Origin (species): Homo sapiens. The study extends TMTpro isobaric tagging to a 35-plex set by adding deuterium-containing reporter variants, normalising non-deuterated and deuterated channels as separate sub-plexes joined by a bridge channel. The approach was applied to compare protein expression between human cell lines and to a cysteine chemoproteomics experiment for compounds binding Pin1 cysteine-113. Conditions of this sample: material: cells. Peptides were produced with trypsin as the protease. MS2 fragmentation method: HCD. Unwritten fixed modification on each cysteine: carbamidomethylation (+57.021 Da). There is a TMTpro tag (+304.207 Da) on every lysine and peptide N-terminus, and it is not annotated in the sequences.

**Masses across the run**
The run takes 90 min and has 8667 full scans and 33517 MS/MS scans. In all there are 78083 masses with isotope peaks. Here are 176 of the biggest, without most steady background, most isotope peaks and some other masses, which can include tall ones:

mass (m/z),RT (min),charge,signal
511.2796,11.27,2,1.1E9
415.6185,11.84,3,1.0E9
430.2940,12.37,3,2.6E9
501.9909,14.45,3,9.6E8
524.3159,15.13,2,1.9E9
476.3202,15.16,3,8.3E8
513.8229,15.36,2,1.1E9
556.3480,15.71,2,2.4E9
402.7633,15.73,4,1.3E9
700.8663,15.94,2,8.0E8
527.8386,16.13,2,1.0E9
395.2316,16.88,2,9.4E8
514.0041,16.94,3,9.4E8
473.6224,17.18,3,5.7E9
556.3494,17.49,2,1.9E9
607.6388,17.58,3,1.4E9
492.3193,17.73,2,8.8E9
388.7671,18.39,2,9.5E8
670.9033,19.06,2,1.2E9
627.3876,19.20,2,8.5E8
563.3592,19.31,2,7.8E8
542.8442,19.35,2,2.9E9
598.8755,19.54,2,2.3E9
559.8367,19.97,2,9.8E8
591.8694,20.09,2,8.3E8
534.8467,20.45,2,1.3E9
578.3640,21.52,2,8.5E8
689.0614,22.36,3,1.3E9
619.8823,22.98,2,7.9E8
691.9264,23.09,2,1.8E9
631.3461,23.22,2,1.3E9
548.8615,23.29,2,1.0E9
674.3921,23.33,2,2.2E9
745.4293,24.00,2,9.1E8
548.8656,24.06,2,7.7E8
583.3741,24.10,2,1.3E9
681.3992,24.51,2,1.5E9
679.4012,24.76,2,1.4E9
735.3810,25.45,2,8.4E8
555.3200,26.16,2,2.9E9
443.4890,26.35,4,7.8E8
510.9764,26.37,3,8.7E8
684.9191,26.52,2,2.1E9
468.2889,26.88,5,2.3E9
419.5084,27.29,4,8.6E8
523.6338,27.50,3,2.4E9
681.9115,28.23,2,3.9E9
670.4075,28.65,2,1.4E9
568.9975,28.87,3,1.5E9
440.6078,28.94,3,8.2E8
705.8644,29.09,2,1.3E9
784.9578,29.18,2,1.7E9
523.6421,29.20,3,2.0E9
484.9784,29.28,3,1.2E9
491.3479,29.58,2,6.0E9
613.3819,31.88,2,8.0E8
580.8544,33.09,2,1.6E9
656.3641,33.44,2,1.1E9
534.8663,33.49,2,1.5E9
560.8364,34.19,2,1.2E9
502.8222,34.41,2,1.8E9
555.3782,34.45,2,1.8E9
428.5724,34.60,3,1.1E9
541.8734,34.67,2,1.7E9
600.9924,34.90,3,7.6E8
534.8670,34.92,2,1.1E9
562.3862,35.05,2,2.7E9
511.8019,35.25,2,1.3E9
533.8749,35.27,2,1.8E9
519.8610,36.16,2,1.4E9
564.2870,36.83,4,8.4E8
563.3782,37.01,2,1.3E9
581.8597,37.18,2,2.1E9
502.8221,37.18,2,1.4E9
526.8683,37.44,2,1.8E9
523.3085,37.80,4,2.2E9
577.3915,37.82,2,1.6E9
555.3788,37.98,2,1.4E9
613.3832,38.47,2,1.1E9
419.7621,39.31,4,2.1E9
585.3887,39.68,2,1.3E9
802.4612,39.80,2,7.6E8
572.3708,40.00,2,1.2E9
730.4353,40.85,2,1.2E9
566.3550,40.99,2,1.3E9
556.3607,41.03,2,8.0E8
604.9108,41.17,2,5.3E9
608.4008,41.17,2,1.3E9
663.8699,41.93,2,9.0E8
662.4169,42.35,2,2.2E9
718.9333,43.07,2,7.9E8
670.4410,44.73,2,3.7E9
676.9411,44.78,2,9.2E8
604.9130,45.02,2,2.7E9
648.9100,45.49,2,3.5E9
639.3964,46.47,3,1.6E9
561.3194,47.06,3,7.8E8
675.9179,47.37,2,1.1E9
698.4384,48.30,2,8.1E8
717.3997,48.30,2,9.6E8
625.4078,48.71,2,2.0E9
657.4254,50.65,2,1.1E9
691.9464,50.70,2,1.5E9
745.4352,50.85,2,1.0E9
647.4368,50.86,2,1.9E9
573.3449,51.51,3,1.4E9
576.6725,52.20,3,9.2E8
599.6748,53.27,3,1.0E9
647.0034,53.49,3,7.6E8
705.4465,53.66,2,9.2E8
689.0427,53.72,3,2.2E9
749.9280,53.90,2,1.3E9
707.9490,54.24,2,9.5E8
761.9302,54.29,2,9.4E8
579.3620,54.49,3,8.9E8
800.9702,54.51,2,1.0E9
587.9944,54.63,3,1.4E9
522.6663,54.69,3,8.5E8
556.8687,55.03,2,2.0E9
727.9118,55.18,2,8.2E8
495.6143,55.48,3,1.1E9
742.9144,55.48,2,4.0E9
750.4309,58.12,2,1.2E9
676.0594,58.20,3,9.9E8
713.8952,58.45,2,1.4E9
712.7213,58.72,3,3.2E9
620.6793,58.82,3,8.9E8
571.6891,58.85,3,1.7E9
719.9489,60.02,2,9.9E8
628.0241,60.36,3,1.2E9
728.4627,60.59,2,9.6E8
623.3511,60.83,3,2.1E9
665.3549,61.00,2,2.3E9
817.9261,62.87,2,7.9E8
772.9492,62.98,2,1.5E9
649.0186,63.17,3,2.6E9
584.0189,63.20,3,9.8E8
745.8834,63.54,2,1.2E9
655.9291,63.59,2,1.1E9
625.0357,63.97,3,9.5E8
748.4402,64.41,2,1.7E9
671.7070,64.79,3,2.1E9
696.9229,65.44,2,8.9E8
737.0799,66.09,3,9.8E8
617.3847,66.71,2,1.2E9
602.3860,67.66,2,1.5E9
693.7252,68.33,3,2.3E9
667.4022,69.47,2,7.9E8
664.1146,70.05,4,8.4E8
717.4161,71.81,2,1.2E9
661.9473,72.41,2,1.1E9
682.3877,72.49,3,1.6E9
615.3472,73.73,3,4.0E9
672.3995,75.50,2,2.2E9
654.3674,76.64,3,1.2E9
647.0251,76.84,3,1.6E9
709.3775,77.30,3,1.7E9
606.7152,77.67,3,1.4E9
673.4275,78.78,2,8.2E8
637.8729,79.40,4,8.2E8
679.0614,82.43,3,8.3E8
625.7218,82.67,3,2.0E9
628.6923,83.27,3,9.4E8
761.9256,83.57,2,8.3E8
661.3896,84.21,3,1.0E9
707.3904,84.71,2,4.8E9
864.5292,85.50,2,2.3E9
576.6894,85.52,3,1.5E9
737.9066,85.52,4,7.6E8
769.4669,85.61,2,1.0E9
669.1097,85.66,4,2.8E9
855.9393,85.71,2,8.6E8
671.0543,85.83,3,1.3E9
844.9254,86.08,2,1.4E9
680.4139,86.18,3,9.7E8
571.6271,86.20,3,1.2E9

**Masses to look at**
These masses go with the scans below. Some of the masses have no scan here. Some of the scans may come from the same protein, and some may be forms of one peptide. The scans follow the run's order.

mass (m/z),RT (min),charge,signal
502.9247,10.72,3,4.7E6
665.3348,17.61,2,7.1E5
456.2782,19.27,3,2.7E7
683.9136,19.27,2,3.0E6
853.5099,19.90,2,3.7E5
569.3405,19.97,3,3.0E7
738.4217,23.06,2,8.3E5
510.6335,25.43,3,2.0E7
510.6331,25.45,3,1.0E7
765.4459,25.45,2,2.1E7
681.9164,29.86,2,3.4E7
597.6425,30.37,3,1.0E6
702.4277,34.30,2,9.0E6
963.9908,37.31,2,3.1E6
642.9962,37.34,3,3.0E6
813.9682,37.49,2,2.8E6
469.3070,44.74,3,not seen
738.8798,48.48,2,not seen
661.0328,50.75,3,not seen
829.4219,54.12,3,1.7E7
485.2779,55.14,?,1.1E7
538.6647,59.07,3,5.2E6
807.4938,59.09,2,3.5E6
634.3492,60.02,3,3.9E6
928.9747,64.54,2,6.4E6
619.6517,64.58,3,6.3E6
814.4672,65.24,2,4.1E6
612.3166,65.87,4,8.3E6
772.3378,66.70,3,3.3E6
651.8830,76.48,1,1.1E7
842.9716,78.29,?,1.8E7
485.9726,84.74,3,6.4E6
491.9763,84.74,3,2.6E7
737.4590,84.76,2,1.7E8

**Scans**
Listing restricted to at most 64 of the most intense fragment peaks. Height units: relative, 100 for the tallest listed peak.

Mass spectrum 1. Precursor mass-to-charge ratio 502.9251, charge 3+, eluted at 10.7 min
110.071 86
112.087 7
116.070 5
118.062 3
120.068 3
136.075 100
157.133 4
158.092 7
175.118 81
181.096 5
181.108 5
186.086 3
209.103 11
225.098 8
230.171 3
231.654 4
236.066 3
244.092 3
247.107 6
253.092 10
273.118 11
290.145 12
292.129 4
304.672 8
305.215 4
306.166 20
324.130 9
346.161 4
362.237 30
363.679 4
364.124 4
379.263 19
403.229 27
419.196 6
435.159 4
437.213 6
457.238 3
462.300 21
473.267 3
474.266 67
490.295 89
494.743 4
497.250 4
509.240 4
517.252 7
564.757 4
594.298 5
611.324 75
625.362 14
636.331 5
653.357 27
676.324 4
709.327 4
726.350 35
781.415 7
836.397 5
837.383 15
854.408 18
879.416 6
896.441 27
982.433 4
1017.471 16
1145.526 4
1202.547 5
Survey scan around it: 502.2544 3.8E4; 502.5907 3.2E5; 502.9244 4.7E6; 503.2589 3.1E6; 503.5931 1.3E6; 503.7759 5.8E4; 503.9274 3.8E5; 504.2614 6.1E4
Possible identities:
  GQYQDHAIDR: 0.99
Protein: Scaffold attachment factor B2 (SAFB2, Q14151)
Fragment matches:
- imm Y, 136.075
- b2, 490.295
- imm H, 110.071
- y1, 175.118
- y5, 611.324
- y4, 474.266
- y6, 726.350
- b1, 362.237
- y3, 403.229
- b5, 896.441
- b3, 653.357
- a2, 462.300
- y5++, 306.166
- y7, 854.408
- y8, 1017.471
- y7-NH3, 837.383
- a3, 625.362
- y2, 290.145
- int HA, 209.103
- y2-NH3, 273.118
- int DH, 253.092
- int DHA, 324.130
- int DH-CO, 225.098
- imm R-NH3, 112.087
- b6++, 517.252
- y1-NH3, 158.092
- b4, 781.415
- int DHAI, 437.213
- y7-NH3++, 419.196
- b5-NH3, 879.416
- y5-NH3, 594.298
- int HA-CO, 181.108
- y7-H2O, 836.397
- b3-NH3, 636.331
- p-NH3+++, 497.250
- y8++, 509.240
- tag ion, 305.215
- y9-NH3++, 564.757
- int QY, 292.129
- y9, 1145.526
- y6++, 363.679
- y6-NH3, 709.327
- y4-NH3, 457.238
- b2-NH3, 473.267
- int QD, 244.092

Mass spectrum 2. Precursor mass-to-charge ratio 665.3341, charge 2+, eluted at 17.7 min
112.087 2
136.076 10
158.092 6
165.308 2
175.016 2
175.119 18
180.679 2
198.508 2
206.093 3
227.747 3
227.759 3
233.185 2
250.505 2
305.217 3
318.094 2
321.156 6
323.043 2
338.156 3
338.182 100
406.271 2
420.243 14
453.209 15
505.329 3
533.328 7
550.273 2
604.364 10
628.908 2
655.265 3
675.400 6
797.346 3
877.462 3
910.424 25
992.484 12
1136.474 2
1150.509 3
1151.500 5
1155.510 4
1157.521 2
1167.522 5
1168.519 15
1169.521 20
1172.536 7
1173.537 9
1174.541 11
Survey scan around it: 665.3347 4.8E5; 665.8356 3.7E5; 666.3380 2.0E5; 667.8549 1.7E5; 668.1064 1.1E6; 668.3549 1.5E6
Possible identities:
  DLAASDDYR: 0.99
Protein: Deoxynucleotidyltransferase terminal-interacting protein 1 (DNTTIP1, Q9H147)
Fragment matches:
- y2, 338.182
- y8, 910.424
- y1, 175.119
- y3, 453.209
- b1, 420.243
- b7, 992.484
- imm Y, 136.076
- b3, 604.364
- b2, 533.328
- y2-NH3, 321.156
- b4, 675.400
- y1-NH3, 158.092
- y5, 655.265
- y7, 797.346
- b6, 877.462
- a2, 505.329
- tag ion, 305.217
- imm R-NH3, 112.087
- int SDD, 318.094

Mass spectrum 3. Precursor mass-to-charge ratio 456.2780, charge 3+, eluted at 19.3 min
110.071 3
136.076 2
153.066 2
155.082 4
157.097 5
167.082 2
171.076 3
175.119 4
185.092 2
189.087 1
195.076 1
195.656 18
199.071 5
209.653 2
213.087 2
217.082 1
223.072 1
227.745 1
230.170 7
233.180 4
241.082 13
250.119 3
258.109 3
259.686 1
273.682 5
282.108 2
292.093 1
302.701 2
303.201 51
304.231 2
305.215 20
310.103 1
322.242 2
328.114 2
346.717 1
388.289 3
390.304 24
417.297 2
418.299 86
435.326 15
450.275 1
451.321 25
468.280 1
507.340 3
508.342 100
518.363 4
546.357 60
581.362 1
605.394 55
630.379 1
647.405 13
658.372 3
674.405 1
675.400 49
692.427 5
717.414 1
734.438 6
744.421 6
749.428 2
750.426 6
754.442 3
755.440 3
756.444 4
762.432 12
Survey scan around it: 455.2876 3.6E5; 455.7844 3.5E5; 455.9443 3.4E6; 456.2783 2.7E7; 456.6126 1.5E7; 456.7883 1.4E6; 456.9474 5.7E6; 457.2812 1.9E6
Possible identities:
  IQESPGK: 0.99
Protein: DNA replication licensing factor MCM2 (MCM2, P49736)
Fragment matches:
- y2, 508.342
- b1, 418.299
- b2, 546.357
- y3, 605.394
- y3++, 303.201
- b3, 675.400
- y1, 451.321
- a1, 390.304
- tag ion, 305.215
- a3, 647.405
- b4, 762.432
- a4, 734.438
- b4-H2O, 744.421
- int SP-CO, 157.097
- y4, 692.427
- int ES-H2O, 199.071
- int PG, 155.082
- a2, 518.363
- b3-NH3, 658.372
- int QE, 258.109
- int SP-H2O, 167.082
- int SP, 185.092
- int ES-CO, 189.087
- p-H2O+++, 450.275
- int ES, 217.082
- y4++, 346.717

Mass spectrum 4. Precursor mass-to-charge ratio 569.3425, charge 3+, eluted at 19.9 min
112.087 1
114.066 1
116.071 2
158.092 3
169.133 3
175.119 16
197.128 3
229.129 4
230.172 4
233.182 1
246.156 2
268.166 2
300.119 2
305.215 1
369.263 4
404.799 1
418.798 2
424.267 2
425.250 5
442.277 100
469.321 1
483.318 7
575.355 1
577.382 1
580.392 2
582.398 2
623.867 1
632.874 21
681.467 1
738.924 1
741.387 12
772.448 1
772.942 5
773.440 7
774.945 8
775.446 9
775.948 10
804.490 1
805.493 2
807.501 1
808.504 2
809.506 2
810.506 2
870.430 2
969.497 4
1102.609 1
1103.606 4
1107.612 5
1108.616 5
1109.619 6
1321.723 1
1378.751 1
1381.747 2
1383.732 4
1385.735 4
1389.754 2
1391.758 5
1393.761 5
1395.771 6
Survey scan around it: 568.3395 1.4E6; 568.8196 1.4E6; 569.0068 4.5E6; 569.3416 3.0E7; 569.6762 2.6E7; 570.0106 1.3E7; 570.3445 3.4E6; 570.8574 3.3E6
Possible identities:
  KVEPSDPVAR: 0.99
Protein: Transcription termination factor 2 (TTF2, Q9UNY4)
Fragment matches:
- y4, 442.277
- b6++, 632.874
- y1, 175.119
- y7, 741.387
- b3++, 483.318
- y4-NH3, 425.250
- y2-NH3, 229.129
- y9, 969.497
- b1++, 369.263
- int PV-CO, 169.133
- int PV, 197.128
- y1-NH3, 158.092
- b2++, 418.798
- y8, 870.430
- y2, 246.156
- y4-H2O, 424.267
- int PVA, 268.166
- int PSD, 300.119
- tag ion, 305.215
- b6-H2O++, 623.867
- b5++, 575.355
- imm R-NH3, 112.087

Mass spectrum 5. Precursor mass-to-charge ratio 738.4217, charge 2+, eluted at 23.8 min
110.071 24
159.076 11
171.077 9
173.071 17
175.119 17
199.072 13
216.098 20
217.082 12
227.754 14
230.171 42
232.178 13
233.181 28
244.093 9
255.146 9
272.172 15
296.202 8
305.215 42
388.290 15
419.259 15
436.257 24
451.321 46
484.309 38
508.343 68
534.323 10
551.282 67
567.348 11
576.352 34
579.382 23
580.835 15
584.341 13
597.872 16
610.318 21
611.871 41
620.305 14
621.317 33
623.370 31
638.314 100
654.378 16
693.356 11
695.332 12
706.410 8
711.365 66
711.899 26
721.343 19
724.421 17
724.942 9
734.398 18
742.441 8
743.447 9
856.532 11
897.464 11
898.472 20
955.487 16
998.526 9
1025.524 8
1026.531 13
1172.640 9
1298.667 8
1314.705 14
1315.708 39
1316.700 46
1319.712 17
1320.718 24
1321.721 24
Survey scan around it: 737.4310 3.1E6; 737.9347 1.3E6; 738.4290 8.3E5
Possible identities:
  NSDLYGAK: 0.90
Protein: SHC SH2 domain-binding protein 1 (SHCBP1, Q8NEM2)
Fragment matches:
- y1, 451.321
- tag ion, 305.215
- b3, 621.317
- y3, 579.382
- b4, 734.398
- b1, 419.259
- b5, 897.464
- b7, 1025.524
- a4, 706.410
- y4, 742.441

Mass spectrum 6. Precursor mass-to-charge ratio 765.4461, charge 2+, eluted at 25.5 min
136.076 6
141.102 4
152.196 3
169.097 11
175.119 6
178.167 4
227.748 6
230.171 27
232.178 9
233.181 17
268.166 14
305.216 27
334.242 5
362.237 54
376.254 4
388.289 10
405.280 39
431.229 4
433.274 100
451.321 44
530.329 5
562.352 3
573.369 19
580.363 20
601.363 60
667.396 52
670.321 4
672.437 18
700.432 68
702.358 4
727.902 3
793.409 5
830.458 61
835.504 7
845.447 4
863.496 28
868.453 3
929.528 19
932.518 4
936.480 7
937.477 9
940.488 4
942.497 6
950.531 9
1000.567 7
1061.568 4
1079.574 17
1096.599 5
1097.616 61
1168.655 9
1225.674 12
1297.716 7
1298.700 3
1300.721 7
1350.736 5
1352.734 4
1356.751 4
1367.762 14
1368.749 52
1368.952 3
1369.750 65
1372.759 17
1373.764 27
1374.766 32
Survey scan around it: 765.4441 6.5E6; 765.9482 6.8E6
Possible identities:
  GAPAVYSEK: 0.99
Protein: Unconventional myosin-XVIIIa (MYO18A, Q92614)
Fragment matches:
- b2, 433.274
- b5, 700.432
- y7, 1097.616
- y4, 830.458
- b4, 601.363
- b1, 362.237
- y3, 667.396
- y1, 451.321
- a2, 405.280
- b6, 863.496
- tag ion, 305.216
- y2, 580.363
- a4, 573.369
- y5, 929.528
- a5, 672.437
- b8, 1079.574
- int PAV, 268.166
- int AP, 169.097
- b7, 950.531
- y8, 1168.655
- a6, 835.504
- y6, 1000.567
- imm Y, 136.076
- b3, 530.329
- a1, 334.242
- int AP-CO, 141.102
- b7-H2O, 932.518
- int PAVY, 431.229
- b8-H2O, 1061.568
- y2-H2O, 562.352

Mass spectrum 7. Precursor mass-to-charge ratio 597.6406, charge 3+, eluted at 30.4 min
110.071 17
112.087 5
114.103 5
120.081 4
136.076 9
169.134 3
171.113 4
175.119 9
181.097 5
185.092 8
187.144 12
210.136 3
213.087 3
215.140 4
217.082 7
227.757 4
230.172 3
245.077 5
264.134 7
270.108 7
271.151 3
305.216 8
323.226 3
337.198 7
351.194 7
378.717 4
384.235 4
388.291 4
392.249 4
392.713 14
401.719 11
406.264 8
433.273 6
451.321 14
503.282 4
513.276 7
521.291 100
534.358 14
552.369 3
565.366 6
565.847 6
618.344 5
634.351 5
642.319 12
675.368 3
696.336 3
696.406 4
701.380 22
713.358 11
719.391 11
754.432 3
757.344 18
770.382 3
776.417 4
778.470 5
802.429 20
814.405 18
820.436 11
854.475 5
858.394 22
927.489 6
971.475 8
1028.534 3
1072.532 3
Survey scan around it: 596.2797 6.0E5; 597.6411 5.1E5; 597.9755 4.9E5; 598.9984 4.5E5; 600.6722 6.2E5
Possible identities: no reliable match

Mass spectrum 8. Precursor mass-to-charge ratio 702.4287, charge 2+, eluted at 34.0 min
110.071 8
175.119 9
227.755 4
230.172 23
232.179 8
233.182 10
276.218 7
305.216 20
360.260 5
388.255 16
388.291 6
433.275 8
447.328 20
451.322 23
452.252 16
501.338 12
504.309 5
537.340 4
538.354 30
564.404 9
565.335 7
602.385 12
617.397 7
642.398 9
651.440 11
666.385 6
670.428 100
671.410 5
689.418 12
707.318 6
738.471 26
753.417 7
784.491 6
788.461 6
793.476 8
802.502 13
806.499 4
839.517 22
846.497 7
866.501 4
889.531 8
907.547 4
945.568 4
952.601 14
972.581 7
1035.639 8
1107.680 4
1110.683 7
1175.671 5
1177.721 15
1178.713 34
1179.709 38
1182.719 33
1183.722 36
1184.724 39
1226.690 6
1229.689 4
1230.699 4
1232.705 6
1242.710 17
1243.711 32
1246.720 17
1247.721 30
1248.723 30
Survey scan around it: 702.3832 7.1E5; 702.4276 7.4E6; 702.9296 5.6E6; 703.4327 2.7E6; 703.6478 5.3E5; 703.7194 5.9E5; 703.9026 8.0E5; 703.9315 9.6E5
Possible identities:
  M[Oxidation]ITSLSK: 0.99
Protein: DNA replication licensing factor MCM2 (MCM2, P49736)
Fragment matches:
- p-CH4SO++, 670.428
- y2, 538.354
- y4, 738.471
- y1, 451.322
- y5, 839.517
- tag ion, 305.216
- b1, 452.252
- y6, 952.601
- b5-CH4SO, 802.502
- b2-CH4SO, 501.338
- b3-CH4SO, 602.385
- b4-CH4SO, 689.418
- y3, 651.440
- b6-CH4SO, 889.531
- b4, 753.417
- b2, 565.335
- b3, 666.385
- b5, 866.501
- a2, 537.340

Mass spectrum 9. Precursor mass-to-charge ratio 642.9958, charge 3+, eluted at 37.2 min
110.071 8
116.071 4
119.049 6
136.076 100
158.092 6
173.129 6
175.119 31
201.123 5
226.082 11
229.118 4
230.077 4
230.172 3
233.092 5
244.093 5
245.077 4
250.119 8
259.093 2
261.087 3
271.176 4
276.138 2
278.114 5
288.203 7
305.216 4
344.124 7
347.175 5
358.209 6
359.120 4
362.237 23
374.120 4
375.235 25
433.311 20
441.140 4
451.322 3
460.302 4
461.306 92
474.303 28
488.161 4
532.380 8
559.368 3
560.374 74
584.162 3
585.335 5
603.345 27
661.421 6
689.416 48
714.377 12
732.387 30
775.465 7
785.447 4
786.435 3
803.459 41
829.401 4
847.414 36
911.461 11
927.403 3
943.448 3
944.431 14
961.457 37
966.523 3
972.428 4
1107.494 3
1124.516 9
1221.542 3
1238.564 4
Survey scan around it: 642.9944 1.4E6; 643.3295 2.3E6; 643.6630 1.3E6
Possible identities:
  GVVENYNDEEVSIR: 0.99
Protein: Ubiquitin carboxyl-terminal hydrolase 1 (USP1, O94782)
Fragment matches:
- imm Y, 136.076
- b2, 461.306
- b3, 560.374
- b4, 689.416
- b5, 803.459
- y8, 961.457
- y7, 847.414
- y1, 175.119
- y6, 732.387
- y4, 474.303
- y5, 603.345
- y3, 375.235
- b1, 362.237
- a2, 433.311
- y8-NH3, 944.431
- y6-H2O, 714.377
- int EN-H2O, 226.082
- y9, 1124.516
- a3, 532.380
- int NY-CO, 250.119
- y2, 288.203
- a5, 775.465
- int SI-CO, 173.129
- y1-NH3, 158.092
- y3-NH3, 358.209
- a4, 661.421
- int NY, 278.114
- int SI, 201.123
- int EN, 244.093
- y5-H2O, 585.335
- y10, 1238.564
- int ND, 230.077
- y2-NH3, 271.176
- int VE, 229.118
- int DE, 245.077
- tag ion, 305.216
- int NDEE, 488.161
- y7-H2O, 829.401
- int DEE, 374.120
- int NDE, 359.120
- b5-H2O, 785.447
- y9-NH3, 1107.494
- y10-NH3, 1221.542
- b5-NH3, 786.435
- y8-H2O, 943.448
- b6, 966.523
- int EE, 259.093

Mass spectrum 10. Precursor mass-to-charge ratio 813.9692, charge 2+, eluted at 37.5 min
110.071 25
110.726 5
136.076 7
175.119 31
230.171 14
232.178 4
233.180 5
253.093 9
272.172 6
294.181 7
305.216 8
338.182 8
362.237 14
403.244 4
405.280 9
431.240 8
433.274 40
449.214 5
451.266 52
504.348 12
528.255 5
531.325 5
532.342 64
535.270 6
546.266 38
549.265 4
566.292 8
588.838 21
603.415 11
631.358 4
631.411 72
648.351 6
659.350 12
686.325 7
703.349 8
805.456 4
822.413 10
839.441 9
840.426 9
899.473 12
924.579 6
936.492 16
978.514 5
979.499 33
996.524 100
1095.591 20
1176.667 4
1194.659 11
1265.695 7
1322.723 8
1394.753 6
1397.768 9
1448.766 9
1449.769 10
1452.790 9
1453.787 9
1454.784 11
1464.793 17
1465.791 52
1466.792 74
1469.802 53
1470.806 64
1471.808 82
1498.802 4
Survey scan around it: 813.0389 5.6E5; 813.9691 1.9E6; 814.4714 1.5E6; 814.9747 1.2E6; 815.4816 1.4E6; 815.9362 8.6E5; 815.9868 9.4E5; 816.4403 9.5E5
Possible identities:
  GAVVPPVHDIYR: 0.99
Protein: Cleavage stimulation factor subunit 3 (CSTF3, Q12996)
Fragment matches:
- y8, 996.524
- b4, 631.411
- b3, 532.342
- y3, 451.266
- b2, 433.274
- int PPVHD, 546.266
- y8-NH3, 979.499
- y1, 175.119
- imm H, 110.071
- b9++, 588.838
- y9, 1095.591
- b1, 362.237
- y7, 899.473
- int PPVHDI, 659.350
- a3, 504.348
- y10, 1194.659
- a4, 603.415
- int HD, 253.093
- a2, 405.280
- int PPVH, 431.240
- y2, 338.182
- tag ion, 305.216
- y5, 703.349
- y4, 566.292
- y5-NH3, 686.325
- imm Y, 136.076
- int VPP, 294.181
- y11, 1265.695
- b7, 924.579
- b8++, 531.325
- int PVHD, 449.214
- y8-H2O, 978.514
- b9, 1176.667
- y4-NH3, 549.265
- p-NH3++, 805.456

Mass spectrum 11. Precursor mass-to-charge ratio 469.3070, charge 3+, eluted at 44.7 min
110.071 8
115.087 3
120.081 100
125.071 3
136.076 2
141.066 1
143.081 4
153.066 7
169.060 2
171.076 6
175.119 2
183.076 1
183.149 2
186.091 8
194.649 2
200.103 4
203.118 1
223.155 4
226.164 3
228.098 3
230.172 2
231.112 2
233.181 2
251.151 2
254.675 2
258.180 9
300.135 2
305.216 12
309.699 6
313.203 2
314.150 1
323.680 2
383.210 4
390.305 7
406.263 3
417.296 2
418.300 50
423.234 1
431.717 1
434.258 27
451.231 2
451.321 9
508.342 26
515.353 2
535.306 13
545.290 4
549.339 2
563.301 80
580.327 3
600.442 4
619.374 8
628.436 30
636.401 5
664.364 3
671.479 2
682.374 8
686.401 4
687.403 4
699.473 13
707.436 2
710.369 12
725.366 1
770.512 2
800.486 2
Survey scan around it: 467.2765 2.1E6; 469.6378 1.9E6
Possible identities:
  LPLAAQGK: 0.99
Protein: Ubiquitin-protein ligase E3A (UBE3A, Q05086)
Fragment matches:
- b1, 418.300
- b3, 628.436
- y2, 508.342
- b4, 699.473
- tag ion, 305.216
- y1, 451.321
- y3-NH3, 619.374
- a1, 390.305
- y3, 636.401
- a3, 600.442
- y1++, 226.164
- b5, 770.512
- b2, 515.353
- a4, 671.479
- y2++, 254.675
- y4, 707.436

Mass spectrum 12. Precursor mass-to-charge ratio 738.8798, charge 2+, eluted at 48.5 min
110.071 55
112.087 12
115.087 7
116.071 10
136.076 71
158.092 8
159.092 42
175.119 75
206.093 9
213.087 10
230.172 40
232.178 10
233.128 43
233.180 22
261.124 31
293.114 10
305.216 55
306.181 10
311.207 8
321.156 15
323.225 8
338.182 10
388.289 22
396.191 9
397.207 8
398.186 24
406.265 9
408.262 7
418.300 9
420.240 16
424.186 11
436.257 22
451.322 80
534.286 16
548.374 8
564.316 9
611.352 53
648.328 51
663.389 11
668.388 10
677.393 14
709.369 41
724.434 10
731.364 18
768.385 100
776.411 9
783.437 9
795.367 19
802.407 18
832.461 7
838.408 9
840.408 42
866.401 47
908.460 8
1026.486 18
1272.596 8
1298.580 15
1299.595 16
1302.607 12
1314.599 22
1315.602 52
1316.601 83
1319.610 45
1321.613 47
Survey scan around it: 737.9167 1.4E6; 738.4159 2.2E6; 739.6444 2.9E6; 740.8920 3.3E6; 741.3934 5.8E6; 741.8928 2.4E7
Possible identities:
  TTSDMWLYR: 0.99
Protein: Probable E3 ubiquitin-protein ligase HERC1 (HERC1, Q15751)
Fragment matches:
- y5, 768.385
- y1, 175.119
- imm Y, 136.076
- tag ion, 305.216
- imm W, 159.092
- b5, 840.408
- b4, 709.369
- b6, 1026.486
- y2-NH3, 321.156
- imm R-NH3, 112.087
- y2, 338.182
- b1, 406.265
- y1-NH3, 158.092
Apparently also in the isolation window: DNNM[Oxidation]APYYEALCK/3 at m/z 738.37, with y1 451.322, b2 534.286, y2 611.352, b3 648.328, y3 724.434, b4 795.367, b5 866.401

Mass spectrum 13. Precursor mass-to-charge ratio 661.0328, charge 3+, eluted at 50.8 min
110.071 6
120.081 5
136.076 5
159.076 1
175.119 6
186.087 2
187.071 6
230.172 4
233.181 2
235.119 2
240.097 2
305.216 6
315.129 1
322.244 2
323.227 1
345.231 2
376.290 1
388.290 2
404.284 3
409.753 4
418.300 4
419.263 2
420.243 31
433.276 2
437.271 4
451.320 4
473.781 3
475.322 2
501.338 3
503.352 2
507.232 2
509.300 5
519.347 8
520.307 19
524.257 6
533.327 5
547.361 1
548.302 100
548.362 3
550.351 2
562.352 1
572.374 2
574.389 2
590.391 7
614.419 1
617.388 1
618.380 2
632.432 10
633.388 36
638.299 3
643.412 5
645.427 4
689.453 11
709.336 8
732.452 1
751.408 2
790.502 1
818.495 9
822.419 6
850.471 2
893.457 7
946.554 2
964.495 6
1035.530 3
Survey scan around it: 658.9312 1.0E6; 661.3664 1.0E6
Possible identities:
  ITLGEQAAALANPHDR: 0.99
Protein: Probable E3 ubiquitin-protein ligase HERC1 (HERC1, Q15751)
Fragment matches:
- b4, 689.453
- b3, 632.432
- b5, 818.495
- b2, 519.347
- y6, 709.336
- y8, 893.457
- y4, 524.257
- y1, 175.119
- imm H, 110.071
- tag ion, 305.216
- y7, 822.419
- y9, 964.495
- b1, 418.300
- y5, 638.299
- y10, 1035.530
- b2-H2O, 501.338
- b6, 946.554
- y4-NH3, 507.232
- a5, 790.502
- int GEQ, 315.129
- b3-H2O, 614.419

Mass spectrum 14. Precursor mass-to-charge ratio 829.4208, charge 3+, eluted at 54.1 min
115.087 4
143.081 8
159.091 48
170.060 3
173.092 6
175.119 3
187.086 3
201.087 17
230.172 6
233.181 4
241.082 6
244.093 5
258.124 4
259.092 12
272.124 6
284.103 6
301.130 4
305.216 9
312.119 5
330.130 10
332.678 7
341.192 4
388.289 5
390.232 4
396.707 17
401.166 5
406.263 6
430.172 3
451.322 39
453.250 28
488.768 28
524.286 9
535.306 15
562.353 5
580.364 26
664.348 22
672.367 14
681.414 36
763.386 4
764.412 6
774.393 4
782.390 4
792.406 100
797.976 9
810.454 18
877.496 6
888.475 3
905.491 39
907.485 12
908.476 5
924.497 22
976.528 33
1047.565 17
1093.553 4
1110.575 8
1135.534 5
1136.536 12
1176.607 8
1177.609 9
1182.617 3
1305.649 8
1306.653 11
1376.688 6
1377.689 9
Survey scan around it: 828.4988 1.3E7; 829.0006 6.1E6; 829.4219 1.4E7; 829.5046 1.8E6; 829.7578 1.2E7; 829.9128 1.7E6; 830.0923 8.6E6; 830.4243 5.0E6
Possible identities:
  TEEQIAAEEAWNETEK: 0.99
Protein: Unconventional myosin-XVIIIa (MYO18A, Q92614)
Fragment matches:
- b4, 792.406
- imm W, 159.091
- y1, 451.322
- b5, 905.491
- y3, 681.414
- b6, 976.528
- y2, 580.364
- y5, 924.497
- b3, 664.348
- y4, 810.454
- int AE, 201.087
- b7, 1047.565
- b2, 535.306
- int EE, 259.092
- b9 M+1, 1306.653
- int AEE, 330.130
- b10 M+1, 1377.689
- tag ion, 305.216
- b8 M+1, 1177.609
- y6, 1110.575
- b8, 1176.607
- b9, 1305.649
- int AA, 143.081
- int EE-H2O, 241.082
- b10, 1376.688
- int AAE, 272.124
- b1, 406.263
- a4, 764.412
- a5, 877.496
- int AE-CO, 173.092
- int NE, 244.093
- int AEE-H2O, 312.119
- int AAEE, 401.166
- y2-H2O, 562.353
- b4-H2O, 774.393
- int WN, 301.130
- int AA-CO, 115.087
- y6-NH3, 1093.553
- y11-H2O++, 782.390
- int AW, 258.124
- int WNE, 430.172

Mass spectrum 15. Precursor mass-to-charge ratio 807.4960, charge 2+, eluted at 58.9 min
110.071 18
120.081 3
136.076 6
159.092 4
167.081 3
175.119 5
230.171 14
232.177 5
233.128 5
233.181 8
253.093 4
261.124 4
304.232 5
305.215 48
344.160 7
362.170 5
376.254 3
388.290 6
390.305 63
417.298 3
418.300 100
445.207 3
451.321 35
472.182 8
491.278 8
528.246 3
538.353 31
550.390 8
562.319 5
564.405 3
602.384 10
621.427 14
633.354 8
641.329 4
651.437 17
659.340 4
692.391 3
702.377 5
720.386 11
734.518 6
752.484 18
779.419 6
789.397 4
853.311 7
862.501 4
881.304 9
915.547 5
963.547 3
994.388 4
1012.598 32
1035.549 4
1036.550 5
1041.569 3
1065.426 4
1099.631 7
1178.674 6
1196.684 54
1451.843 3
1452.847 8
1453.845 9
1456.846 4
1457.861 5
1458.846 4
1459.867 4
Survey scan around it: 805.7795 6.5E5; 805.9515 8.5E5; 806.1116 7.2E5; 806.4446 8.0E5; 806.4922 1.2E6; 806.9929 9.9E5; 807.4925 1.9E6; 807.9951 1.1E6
Possible identities:
  IPSPYTLSK: 0.99
Protein: Calpain-7 (CAPN7, Q9Y6W3)
Fragment matches:
- b1, 418.300
- a1, 390.305
- y8, 1196.684
- tag ion, 305.215
- y1, 451.321
- y6, 1012.598
- y2, 538.353
- y4, 752.484
- y3, 651.437
- b3, 602.384
- y7, 1099.631
- int PYT-H2O, 344.160
- imm Y, 136.076
- y8-H2O, 1178.674
- y5, 915.547
- int PY-CO, 233.128
- int PYT, 362.170
- int PY, 261.124
- b5, 862.501
- int PSPYTL, 659.340
- b6, 963.547
- int PSPY, 445.207

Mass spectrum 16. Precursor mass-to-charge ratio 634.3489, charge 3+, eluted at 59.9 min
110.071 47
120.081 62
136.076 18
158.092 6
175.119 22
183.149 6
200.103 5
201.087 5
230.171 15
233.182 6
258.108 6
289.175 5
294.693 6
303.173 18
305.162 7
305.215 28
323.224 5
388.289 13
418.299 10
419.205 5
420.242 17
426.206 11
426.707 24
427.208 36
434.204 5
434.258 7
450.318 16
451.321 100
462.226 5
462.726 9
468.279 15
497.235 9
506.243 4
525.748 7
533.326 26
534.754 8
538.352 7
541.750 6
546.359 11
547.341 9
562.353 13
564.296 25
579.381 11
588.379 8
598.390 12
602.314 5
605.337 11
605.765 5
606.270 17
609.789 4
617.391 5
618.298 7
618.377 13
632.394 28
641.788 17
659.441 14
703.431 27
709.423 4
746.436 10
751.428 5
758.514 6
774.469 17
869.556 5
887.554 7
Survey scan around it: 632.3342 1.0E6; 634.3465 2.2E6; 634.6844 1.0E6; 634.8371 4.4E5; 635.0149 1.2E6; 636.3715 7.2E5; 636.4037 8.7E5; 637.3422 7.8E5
Possible identities:
  DLVAAFDNGDQK: 0.99
Protein: LisH domain-containing protein ARMC9 (ARMC9, Q7Z3E5)
Fragment matches:
- y1, 451.321
- imm F, 120.081
- b3, 632.394
- tag ion, 305.215
- b4, 703.431
- b2, 533.326
- b5, 774.469
- b1, 420.242
- y2-NH3, 562.353
- y2, 579.381
- y4, 751.428
Apparently also in the isolation window: LQIVEM[Oxidation]PLAHK/3 at m/z 635.05, with b2 546.359, y2 588.379, b3 659.441, b4 758.514, y5 869.556, b5 887.554

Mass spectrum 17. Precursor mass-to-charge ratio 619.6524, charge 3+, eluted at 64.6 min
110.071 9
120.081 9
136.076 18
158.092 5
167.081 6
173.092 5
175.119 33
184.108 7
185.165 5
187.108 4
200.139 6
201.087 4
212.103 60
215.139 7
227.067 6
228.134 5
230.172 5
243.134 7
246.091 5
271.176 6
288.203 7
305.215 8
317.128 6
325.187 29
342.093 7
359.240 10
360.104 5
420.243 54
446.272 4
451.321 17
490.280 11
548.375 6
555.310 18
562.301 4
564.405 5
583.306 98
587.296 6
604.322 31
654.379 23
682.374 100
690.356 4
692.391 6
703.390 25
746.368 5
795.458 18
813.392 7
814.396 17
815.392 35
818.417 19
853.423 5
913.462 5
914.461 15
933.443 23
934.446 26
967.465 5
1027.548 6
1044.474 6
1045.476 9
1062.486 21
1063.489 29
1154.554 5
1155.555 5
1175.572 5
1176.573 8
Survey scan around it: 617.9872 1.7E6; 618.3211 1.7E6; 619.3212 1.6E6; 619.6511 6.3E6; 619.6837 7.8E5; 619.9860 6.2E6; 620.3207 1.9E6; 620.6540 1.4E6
Possible identities:
  DYVIEDDVNMAIR: 0.99
Protein: DNA replication licensing factor MCM2 (MCM2, P49736)
Fragment matches:
- b3, 682.374
- b2, 583.306
- b1, 420.243
- y1, 175.119
- y5, 604.322
- y8 M+1, 934.446
- y6, 703.390
- y8, 933.443
- a3, 654.379
- y9, 1062.486
- y7, 818.417
- b4, 795.458
- a2, 555.310
- imm Y, 136.076
- y4, 490.280
- y3, 359.240
- tag ion, 305.215
- int IE-CO, 215.139
- y2, 288.203
- int IE, 243.134
- int EDD-H2O, 342.093
- y9-H2O, 1044.474
- y5-NH3, 587.296
- int NMA, 317.128
- y2-NH3, 271.176
- int NM, 246.091
- y10, 1175.572
- b7 M+1, 1155.555
- y1-NH3, 158.092
- int EDD, 360.104
- b7, 1154.554

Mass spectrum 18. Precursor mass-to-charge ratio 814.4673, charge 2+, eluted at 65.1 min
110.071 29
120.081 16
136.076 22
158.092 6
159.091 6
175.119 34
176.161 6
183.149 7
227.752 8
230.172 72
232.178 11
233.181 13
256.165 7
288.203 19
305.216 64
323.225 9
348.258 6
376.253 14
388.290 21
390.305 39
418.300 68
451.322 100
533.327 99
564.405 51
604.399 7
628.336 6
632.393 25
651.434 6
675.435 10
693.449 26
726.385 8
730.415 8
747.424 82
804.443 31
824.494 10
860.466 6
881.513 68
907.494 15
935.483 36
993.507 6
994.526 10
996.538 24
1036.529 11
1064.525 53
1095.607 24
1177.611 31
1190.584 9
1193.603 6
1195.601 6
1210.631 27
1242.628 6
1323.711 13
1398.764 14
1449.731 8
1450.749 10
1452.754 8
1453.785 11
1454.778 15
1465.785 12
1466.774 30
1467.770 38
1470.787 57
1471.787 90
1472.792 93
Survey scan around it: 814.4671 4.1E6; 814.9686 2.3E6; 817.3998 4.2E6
Possible identities:
  IDVDGMELK: 0.99
Protein: FYVE, RhoGEF and PH domain-containing protein 1 (FGD1, P98174)
Fragment matches:
- y1, 451.322
- b2, 533.327
- b4, 747.424
- y5, 881.513
- b1, 418.300
- tag ion, 305.216
- b7, 1064.525
- y2, 564.405
- a1, 390.305
- b6, 935.483
- b8, 1177.611
- b5, 804.443
- y8, 1210.631
- y3, 693.449
- b3, 632.393
- y6, 996.538
- y7, 1095.607
- a6, 907.494
- a7, 1036.529
- y3-H2O, 675.435
- y4, 824.494
- a3, 604.399
- y8-NH3, 1193.603

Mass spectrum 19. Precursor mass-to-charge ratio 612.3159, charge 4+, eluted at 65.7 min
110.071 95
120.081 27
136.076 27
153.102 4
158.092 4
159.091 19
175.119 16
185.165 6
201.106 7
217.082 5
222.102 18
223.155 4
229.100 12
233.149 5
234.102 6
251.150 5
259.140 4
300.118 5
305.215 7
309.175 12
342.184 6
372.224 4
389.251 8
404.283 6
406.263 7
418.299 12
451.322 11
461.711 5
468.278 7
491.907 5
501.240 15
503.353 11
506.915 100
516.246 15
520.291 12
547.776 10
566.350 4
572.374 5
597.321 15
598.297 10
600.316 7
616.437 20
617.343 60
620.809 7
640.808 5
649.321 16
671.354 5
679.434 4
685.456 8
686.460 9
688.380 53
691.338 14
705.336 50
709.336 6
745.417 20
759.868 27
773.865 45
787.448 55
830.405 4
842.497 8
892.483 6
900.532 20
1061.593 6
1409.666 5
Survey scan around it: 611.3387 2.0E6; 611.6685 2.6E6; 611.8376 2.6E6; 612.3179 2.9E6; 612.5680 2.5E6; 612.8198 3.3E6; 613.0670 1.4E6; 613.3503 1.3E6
Possible identities:
  YEPERDEWHLVAPMLTR: 0.90
Protein: Kelch-like ECH-associated protein 1 (KEAP1, Q14145)
Fragment matches:
- imm H, 110.071
- y5, 617.343
- y7, 787.448
- y6, 688.380
- b8++, 705.336
- b9++, 773.865
- imm Y, 136.076
- y8, 900.532
- imm W, 159.091
- y1, 175.119
- b2, 597.321
- b9+++, 516.246
- y4, 520.291
- int PM, 229.100
- y5++, 309.175
- b6++, 547.776
- y3, 389.251
- b1, 468.278
- y5-NH3, 600.316
- int PM-CO, 201.106
- tag ion, 305.215
- int PML, 342.184
- y6-NH3, 671.354
- int HL, 251.150
- b8, 1409.666
- y3-NH3, 372.224
- int HL-CO, 223.155
- y2-NH3, 259.140
- y1-NH3, 158.092
- b10++, 830.405

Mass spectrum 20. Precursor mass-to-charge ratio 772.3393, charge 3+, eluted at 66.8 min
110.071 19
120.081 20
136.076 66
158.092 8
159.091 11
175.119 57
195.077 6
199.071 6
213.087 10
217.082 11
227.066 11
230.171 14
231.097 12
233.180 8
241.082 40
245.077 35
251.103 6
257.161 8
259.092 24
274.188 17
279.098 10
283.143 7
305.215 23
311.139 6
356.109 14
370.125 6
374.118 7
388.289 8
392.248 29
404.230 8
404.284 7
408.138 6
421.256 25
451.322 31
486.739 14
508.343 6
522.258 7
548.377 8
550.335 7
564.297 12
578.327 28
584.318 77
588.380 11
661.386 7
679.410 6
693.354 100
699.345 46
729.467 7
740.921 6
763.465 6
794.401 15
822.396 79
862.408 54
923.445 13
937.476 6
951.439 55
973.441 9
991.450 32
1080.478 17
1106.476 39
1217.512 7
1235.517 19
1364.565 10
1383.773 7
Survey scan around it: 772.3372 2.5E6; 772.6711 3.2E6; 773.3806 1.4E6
Possible identities:
  SWDEEEEDEYDYFVR: 0.99
Protein: SHC SH2 domain-binding protein 1 (SHCBP1, Q8NEM2)
Fragment matches:
- b3, 693.354
- b4, 822.396
- y4, 584.318
- imm Y, 136.076
- y1, 175.119
- b5, 951.439
- y6, 862.408
- y5, 699.345
- int EE-H2O, 241.082
- y8, 1106.476
- int DE, 245.077
- y7, 991.450
- b1, 392.248
- b2, 578.327
- y3, 421.256
- int EE, 259.092
- tag ion, 305.215
- imm F, 120.081
- y9, 1235.517
- b6, 1080.478
- y2, 274.188
- a4, 794.401
- int DEE-H2O, 356.109
- a5, 923.445
- int EE-CO, 231.097
- int DE-H2O, 227.066
- imm W, 159.091
- int DE-CO, 217.082
- int YD, 279.098
- y10, 1364.565
- y7-H2O, 973.441
- y1-NH3, 158.092
- y2-NH3, 257.161
- y3-NH3, 404.230
- int YF-CO, 283.143
- int DEE, 374.118
- a2, 550.335
- y9-H2O, 1217.512
- int YF, 311.139
- int YD-CO, 251.103
- int DEY, 408.138

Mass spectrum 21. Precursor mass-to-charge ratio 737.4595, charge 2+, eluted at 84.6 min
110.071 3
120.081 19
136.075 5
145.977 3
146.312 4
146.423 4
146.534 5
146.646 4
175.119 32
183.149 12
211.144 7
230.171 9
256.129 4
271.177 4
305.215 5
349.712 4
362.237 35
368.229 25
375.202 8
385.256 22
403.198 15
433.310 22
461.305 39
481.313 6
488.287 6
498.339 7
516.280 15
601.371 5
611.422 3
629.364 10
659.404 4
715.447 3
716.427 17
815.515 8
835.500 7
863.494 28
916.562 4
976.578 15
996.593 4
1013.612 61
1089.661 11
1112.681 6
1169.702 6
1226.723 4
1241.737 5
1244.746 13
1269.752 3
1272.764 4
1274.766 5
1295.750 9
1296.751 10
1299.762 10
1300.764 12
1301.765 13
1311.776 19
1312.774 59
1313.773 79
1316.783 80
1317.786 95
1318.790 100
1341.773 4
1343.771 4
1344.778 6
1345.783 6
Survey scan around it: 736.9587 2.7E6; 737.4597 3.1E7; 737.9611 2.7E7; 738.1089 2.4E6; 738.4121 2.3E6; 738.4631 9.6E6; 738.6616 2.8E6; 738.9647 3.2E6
Possible identities:
  GVPTGFILPIR: 0.99
Protein: C-1-tetrahydrofolate synthase, cytoplasmic (MTHFD1, P11586)
Fragment matches:
- y9, 1013.612
- b2, 461.305
- b1, 362.237
- y1, 175.119
- b6, 863.494
- y3-NH3, 368.229
- a2, 433.310
- y3, 385.256
- imm F, 120.081
- b5, 716.427
- int PTGFI, 516.280
- b7, 976.578
- int PTGF, 403.198
- b8, 1089.661
- int PTGFIL, 629.364
- y7, 815.515
- y4, 498.339
- a6, 835.500
- y4-NH3, 481.313
- y10, 1112.681
- tag ion, 305.215
- y8, 916.562
- y2-NH3, 271.177
- b4, 659.404
- y9-NH3, 996.593
- int PTG, 256.129
- y5, 611.422

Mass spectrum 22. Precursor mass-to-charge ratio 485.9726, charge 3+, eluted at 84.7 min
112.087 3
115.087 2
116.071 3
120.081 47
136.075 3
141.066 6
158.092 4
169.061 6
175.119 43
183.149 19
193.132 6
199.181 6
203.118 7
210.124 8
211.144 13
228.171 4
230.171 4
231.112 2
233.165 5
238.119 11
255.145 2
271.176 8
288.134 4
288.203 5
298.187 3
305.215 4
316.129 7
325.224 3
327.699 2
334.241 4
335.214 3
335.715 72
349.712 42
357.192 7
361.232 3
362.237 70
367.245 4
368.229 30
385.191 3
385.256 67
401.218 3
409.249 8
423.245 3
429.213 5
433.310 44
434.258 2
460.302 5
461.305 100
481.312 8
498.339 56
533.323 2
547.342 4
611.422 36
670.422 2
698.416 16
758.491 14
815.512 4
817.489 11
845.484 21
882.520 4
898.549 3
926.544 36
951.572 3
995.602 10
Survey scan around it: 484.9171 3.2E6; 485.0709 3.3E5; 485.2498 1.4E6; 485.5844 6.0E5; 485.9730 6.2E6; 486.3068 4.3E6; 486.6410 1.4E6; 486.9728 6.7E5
Compared with scan 21, the neutral mass is about 18.01 Da lighter. The peaks in common include that scan's b1, b2, y1, y3, y4, y5 and y7. Shifted by that mass: scan 21's b5 to 698.416, b6 to 845.484, y8 to 898.549, y9 to 995.602.
Possible identities:
  GVPT[Dehydrated]GFILPIR: 0.90
Protein: C-1-tetrahydrofolate synthase, cytoplasmic (MTHFD1, P11586)
Fragment matches:
- b2, 461.305
- b1, 362.237
- y3, 385.256
- y4, 498.339
- imm F, 120.081
- a2, 433.310
- y1, 175.119
- y5, 611.422
- y3-NH3, 368.229
- b6, 845.484
- int LP-CO, 183.149
- b5, 698.416
- y6, 758.491
- int LP, 211.144
- int PT[Dehydrated]G, 238.119
- a6, 817.489
- y9, 995.602
- y2-NH3, 271.176
- y4-NH3, 481.312
- int T[Dehydrated]G, 141.066
- y3++, 193.132
- y2, 288.203
- tag ion, 305.215
- y7, 815.512
- a1, 334.241
- int T[Dehydrated]GF, 288.134
- y1-NH3, 158.092
- y3-H2O, 367.245
- int T[Dehydrated]GFI, 401.218
- y8, 898.549
- imm R-NH3, 112.087
- a5, 670.422

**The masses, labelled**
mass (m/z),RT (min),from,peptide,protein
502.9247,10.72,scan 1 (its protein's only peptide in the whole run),GQYQDHAIDR,SAFB2 (rests on one peptide)
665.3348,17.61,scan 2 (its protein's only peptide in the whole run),DLAASDDYR,DNTTIP1 (rests on one peptide)
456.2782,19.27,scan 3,IQESPGK,MCM2
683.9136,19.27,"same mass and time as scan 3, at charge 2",IQESPGK,MCM2
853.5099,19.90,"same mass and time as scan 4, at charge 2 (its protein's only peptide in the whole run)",KVEPSDPVAR,TTF2 (rests on one peptide)
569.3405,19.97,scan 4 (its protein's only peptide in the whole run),KVEPSDPVAR,TTF2 (rests on one peptide)
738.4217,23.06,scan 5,NSDLYGAK,SHCBP1
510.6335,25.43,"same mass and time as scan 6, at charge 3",GAPAVYSEK,MYO18A
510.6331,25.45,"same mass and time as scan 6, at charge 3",GAPAVYSEK,MYO18A
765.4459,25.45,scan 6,GAPAVYSEK,MYO18A
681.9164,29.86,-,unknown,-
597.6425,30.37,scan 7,unknown,-
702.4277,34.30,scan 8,M[Oxidation]ITSLSK,MCM2
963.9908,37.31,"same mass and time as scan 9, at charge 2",GVVENYNDEEVSIR,USP1
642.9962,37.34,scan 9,GVVENYNDEEVSIR,USP1
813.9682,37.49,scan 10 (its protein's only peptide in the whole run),GAVVPPVHDIYR,CSTF3 (rests on one peptide)
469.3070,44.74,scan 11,LPLAAQGK,UBE3A
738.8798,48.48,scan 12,TTSDMWLYR,HERC1
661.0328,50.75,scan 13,ITLGEQAAALANPHDR,HERC1
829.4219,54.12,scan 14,TEEQIAAEEAWNETEK,MYO18A
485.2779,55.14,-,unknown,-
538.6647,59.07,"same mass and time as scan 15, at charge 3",IPSPYTLSK,CAPN7
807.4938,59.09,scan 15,IPSPYTLSK,CAPN7
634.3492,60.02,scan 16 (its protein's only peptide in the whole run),DLVAAFDNGDQK,ARMC9 (rests on one peptide)
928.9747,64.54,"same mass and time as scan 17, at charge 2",DYVIEDDVNMAIR,MCM2
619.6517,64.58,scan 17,DYVIEDDVNMAIR,MCM2
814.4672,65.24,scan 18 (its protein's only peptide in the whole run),IDVDGMELK,FGD1 (rests on one peptide)
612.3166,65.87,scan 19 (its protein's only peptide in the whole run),YEPERDEWHLVAPMLTR,KEAP1 (rests on one peptide)
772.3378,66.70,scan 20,SWDEEEEDEYDYFVR,SHCBP1
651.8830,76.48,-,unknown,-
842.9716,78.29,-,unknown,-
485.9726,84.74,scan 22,GVPT[Dehydrated]GFILPIR,MTHFD1
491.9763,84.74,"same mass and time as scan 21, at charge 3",GVPTGFILPIR,MTHFD1
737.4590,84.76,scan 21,GVPTGFILPIR,MTHFD1

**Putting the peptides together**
- Scans 3, 8 and 17: 3 peptides of DNA replication licensing factor MCM2 (MCM2, P49736). These scans cover residues 378-384, 463-469 and 784-796 of its 904 residues.
- Scans 5 and 20: 2 peptides of SHC SH2 domain-binding protein 1 (SHCBP1, Q8NEM2). These scans cover residues 208-222 and 481-488 of its 672 residues.
- Scans 6 and 14: 2 peptides of Unconventional myosin-XVIIIa (MYO18A, Q92614). These scans cover residues 336-351 and 449-457 of its 2054 residues.
- Scans 12 and 13: 2 peptides of Probable E3 ubiquitin-protein ligase HERC1 (HERC1, Q15751). These scans cover residues 2104-2112 and 3155-3170 of its 4861 residues.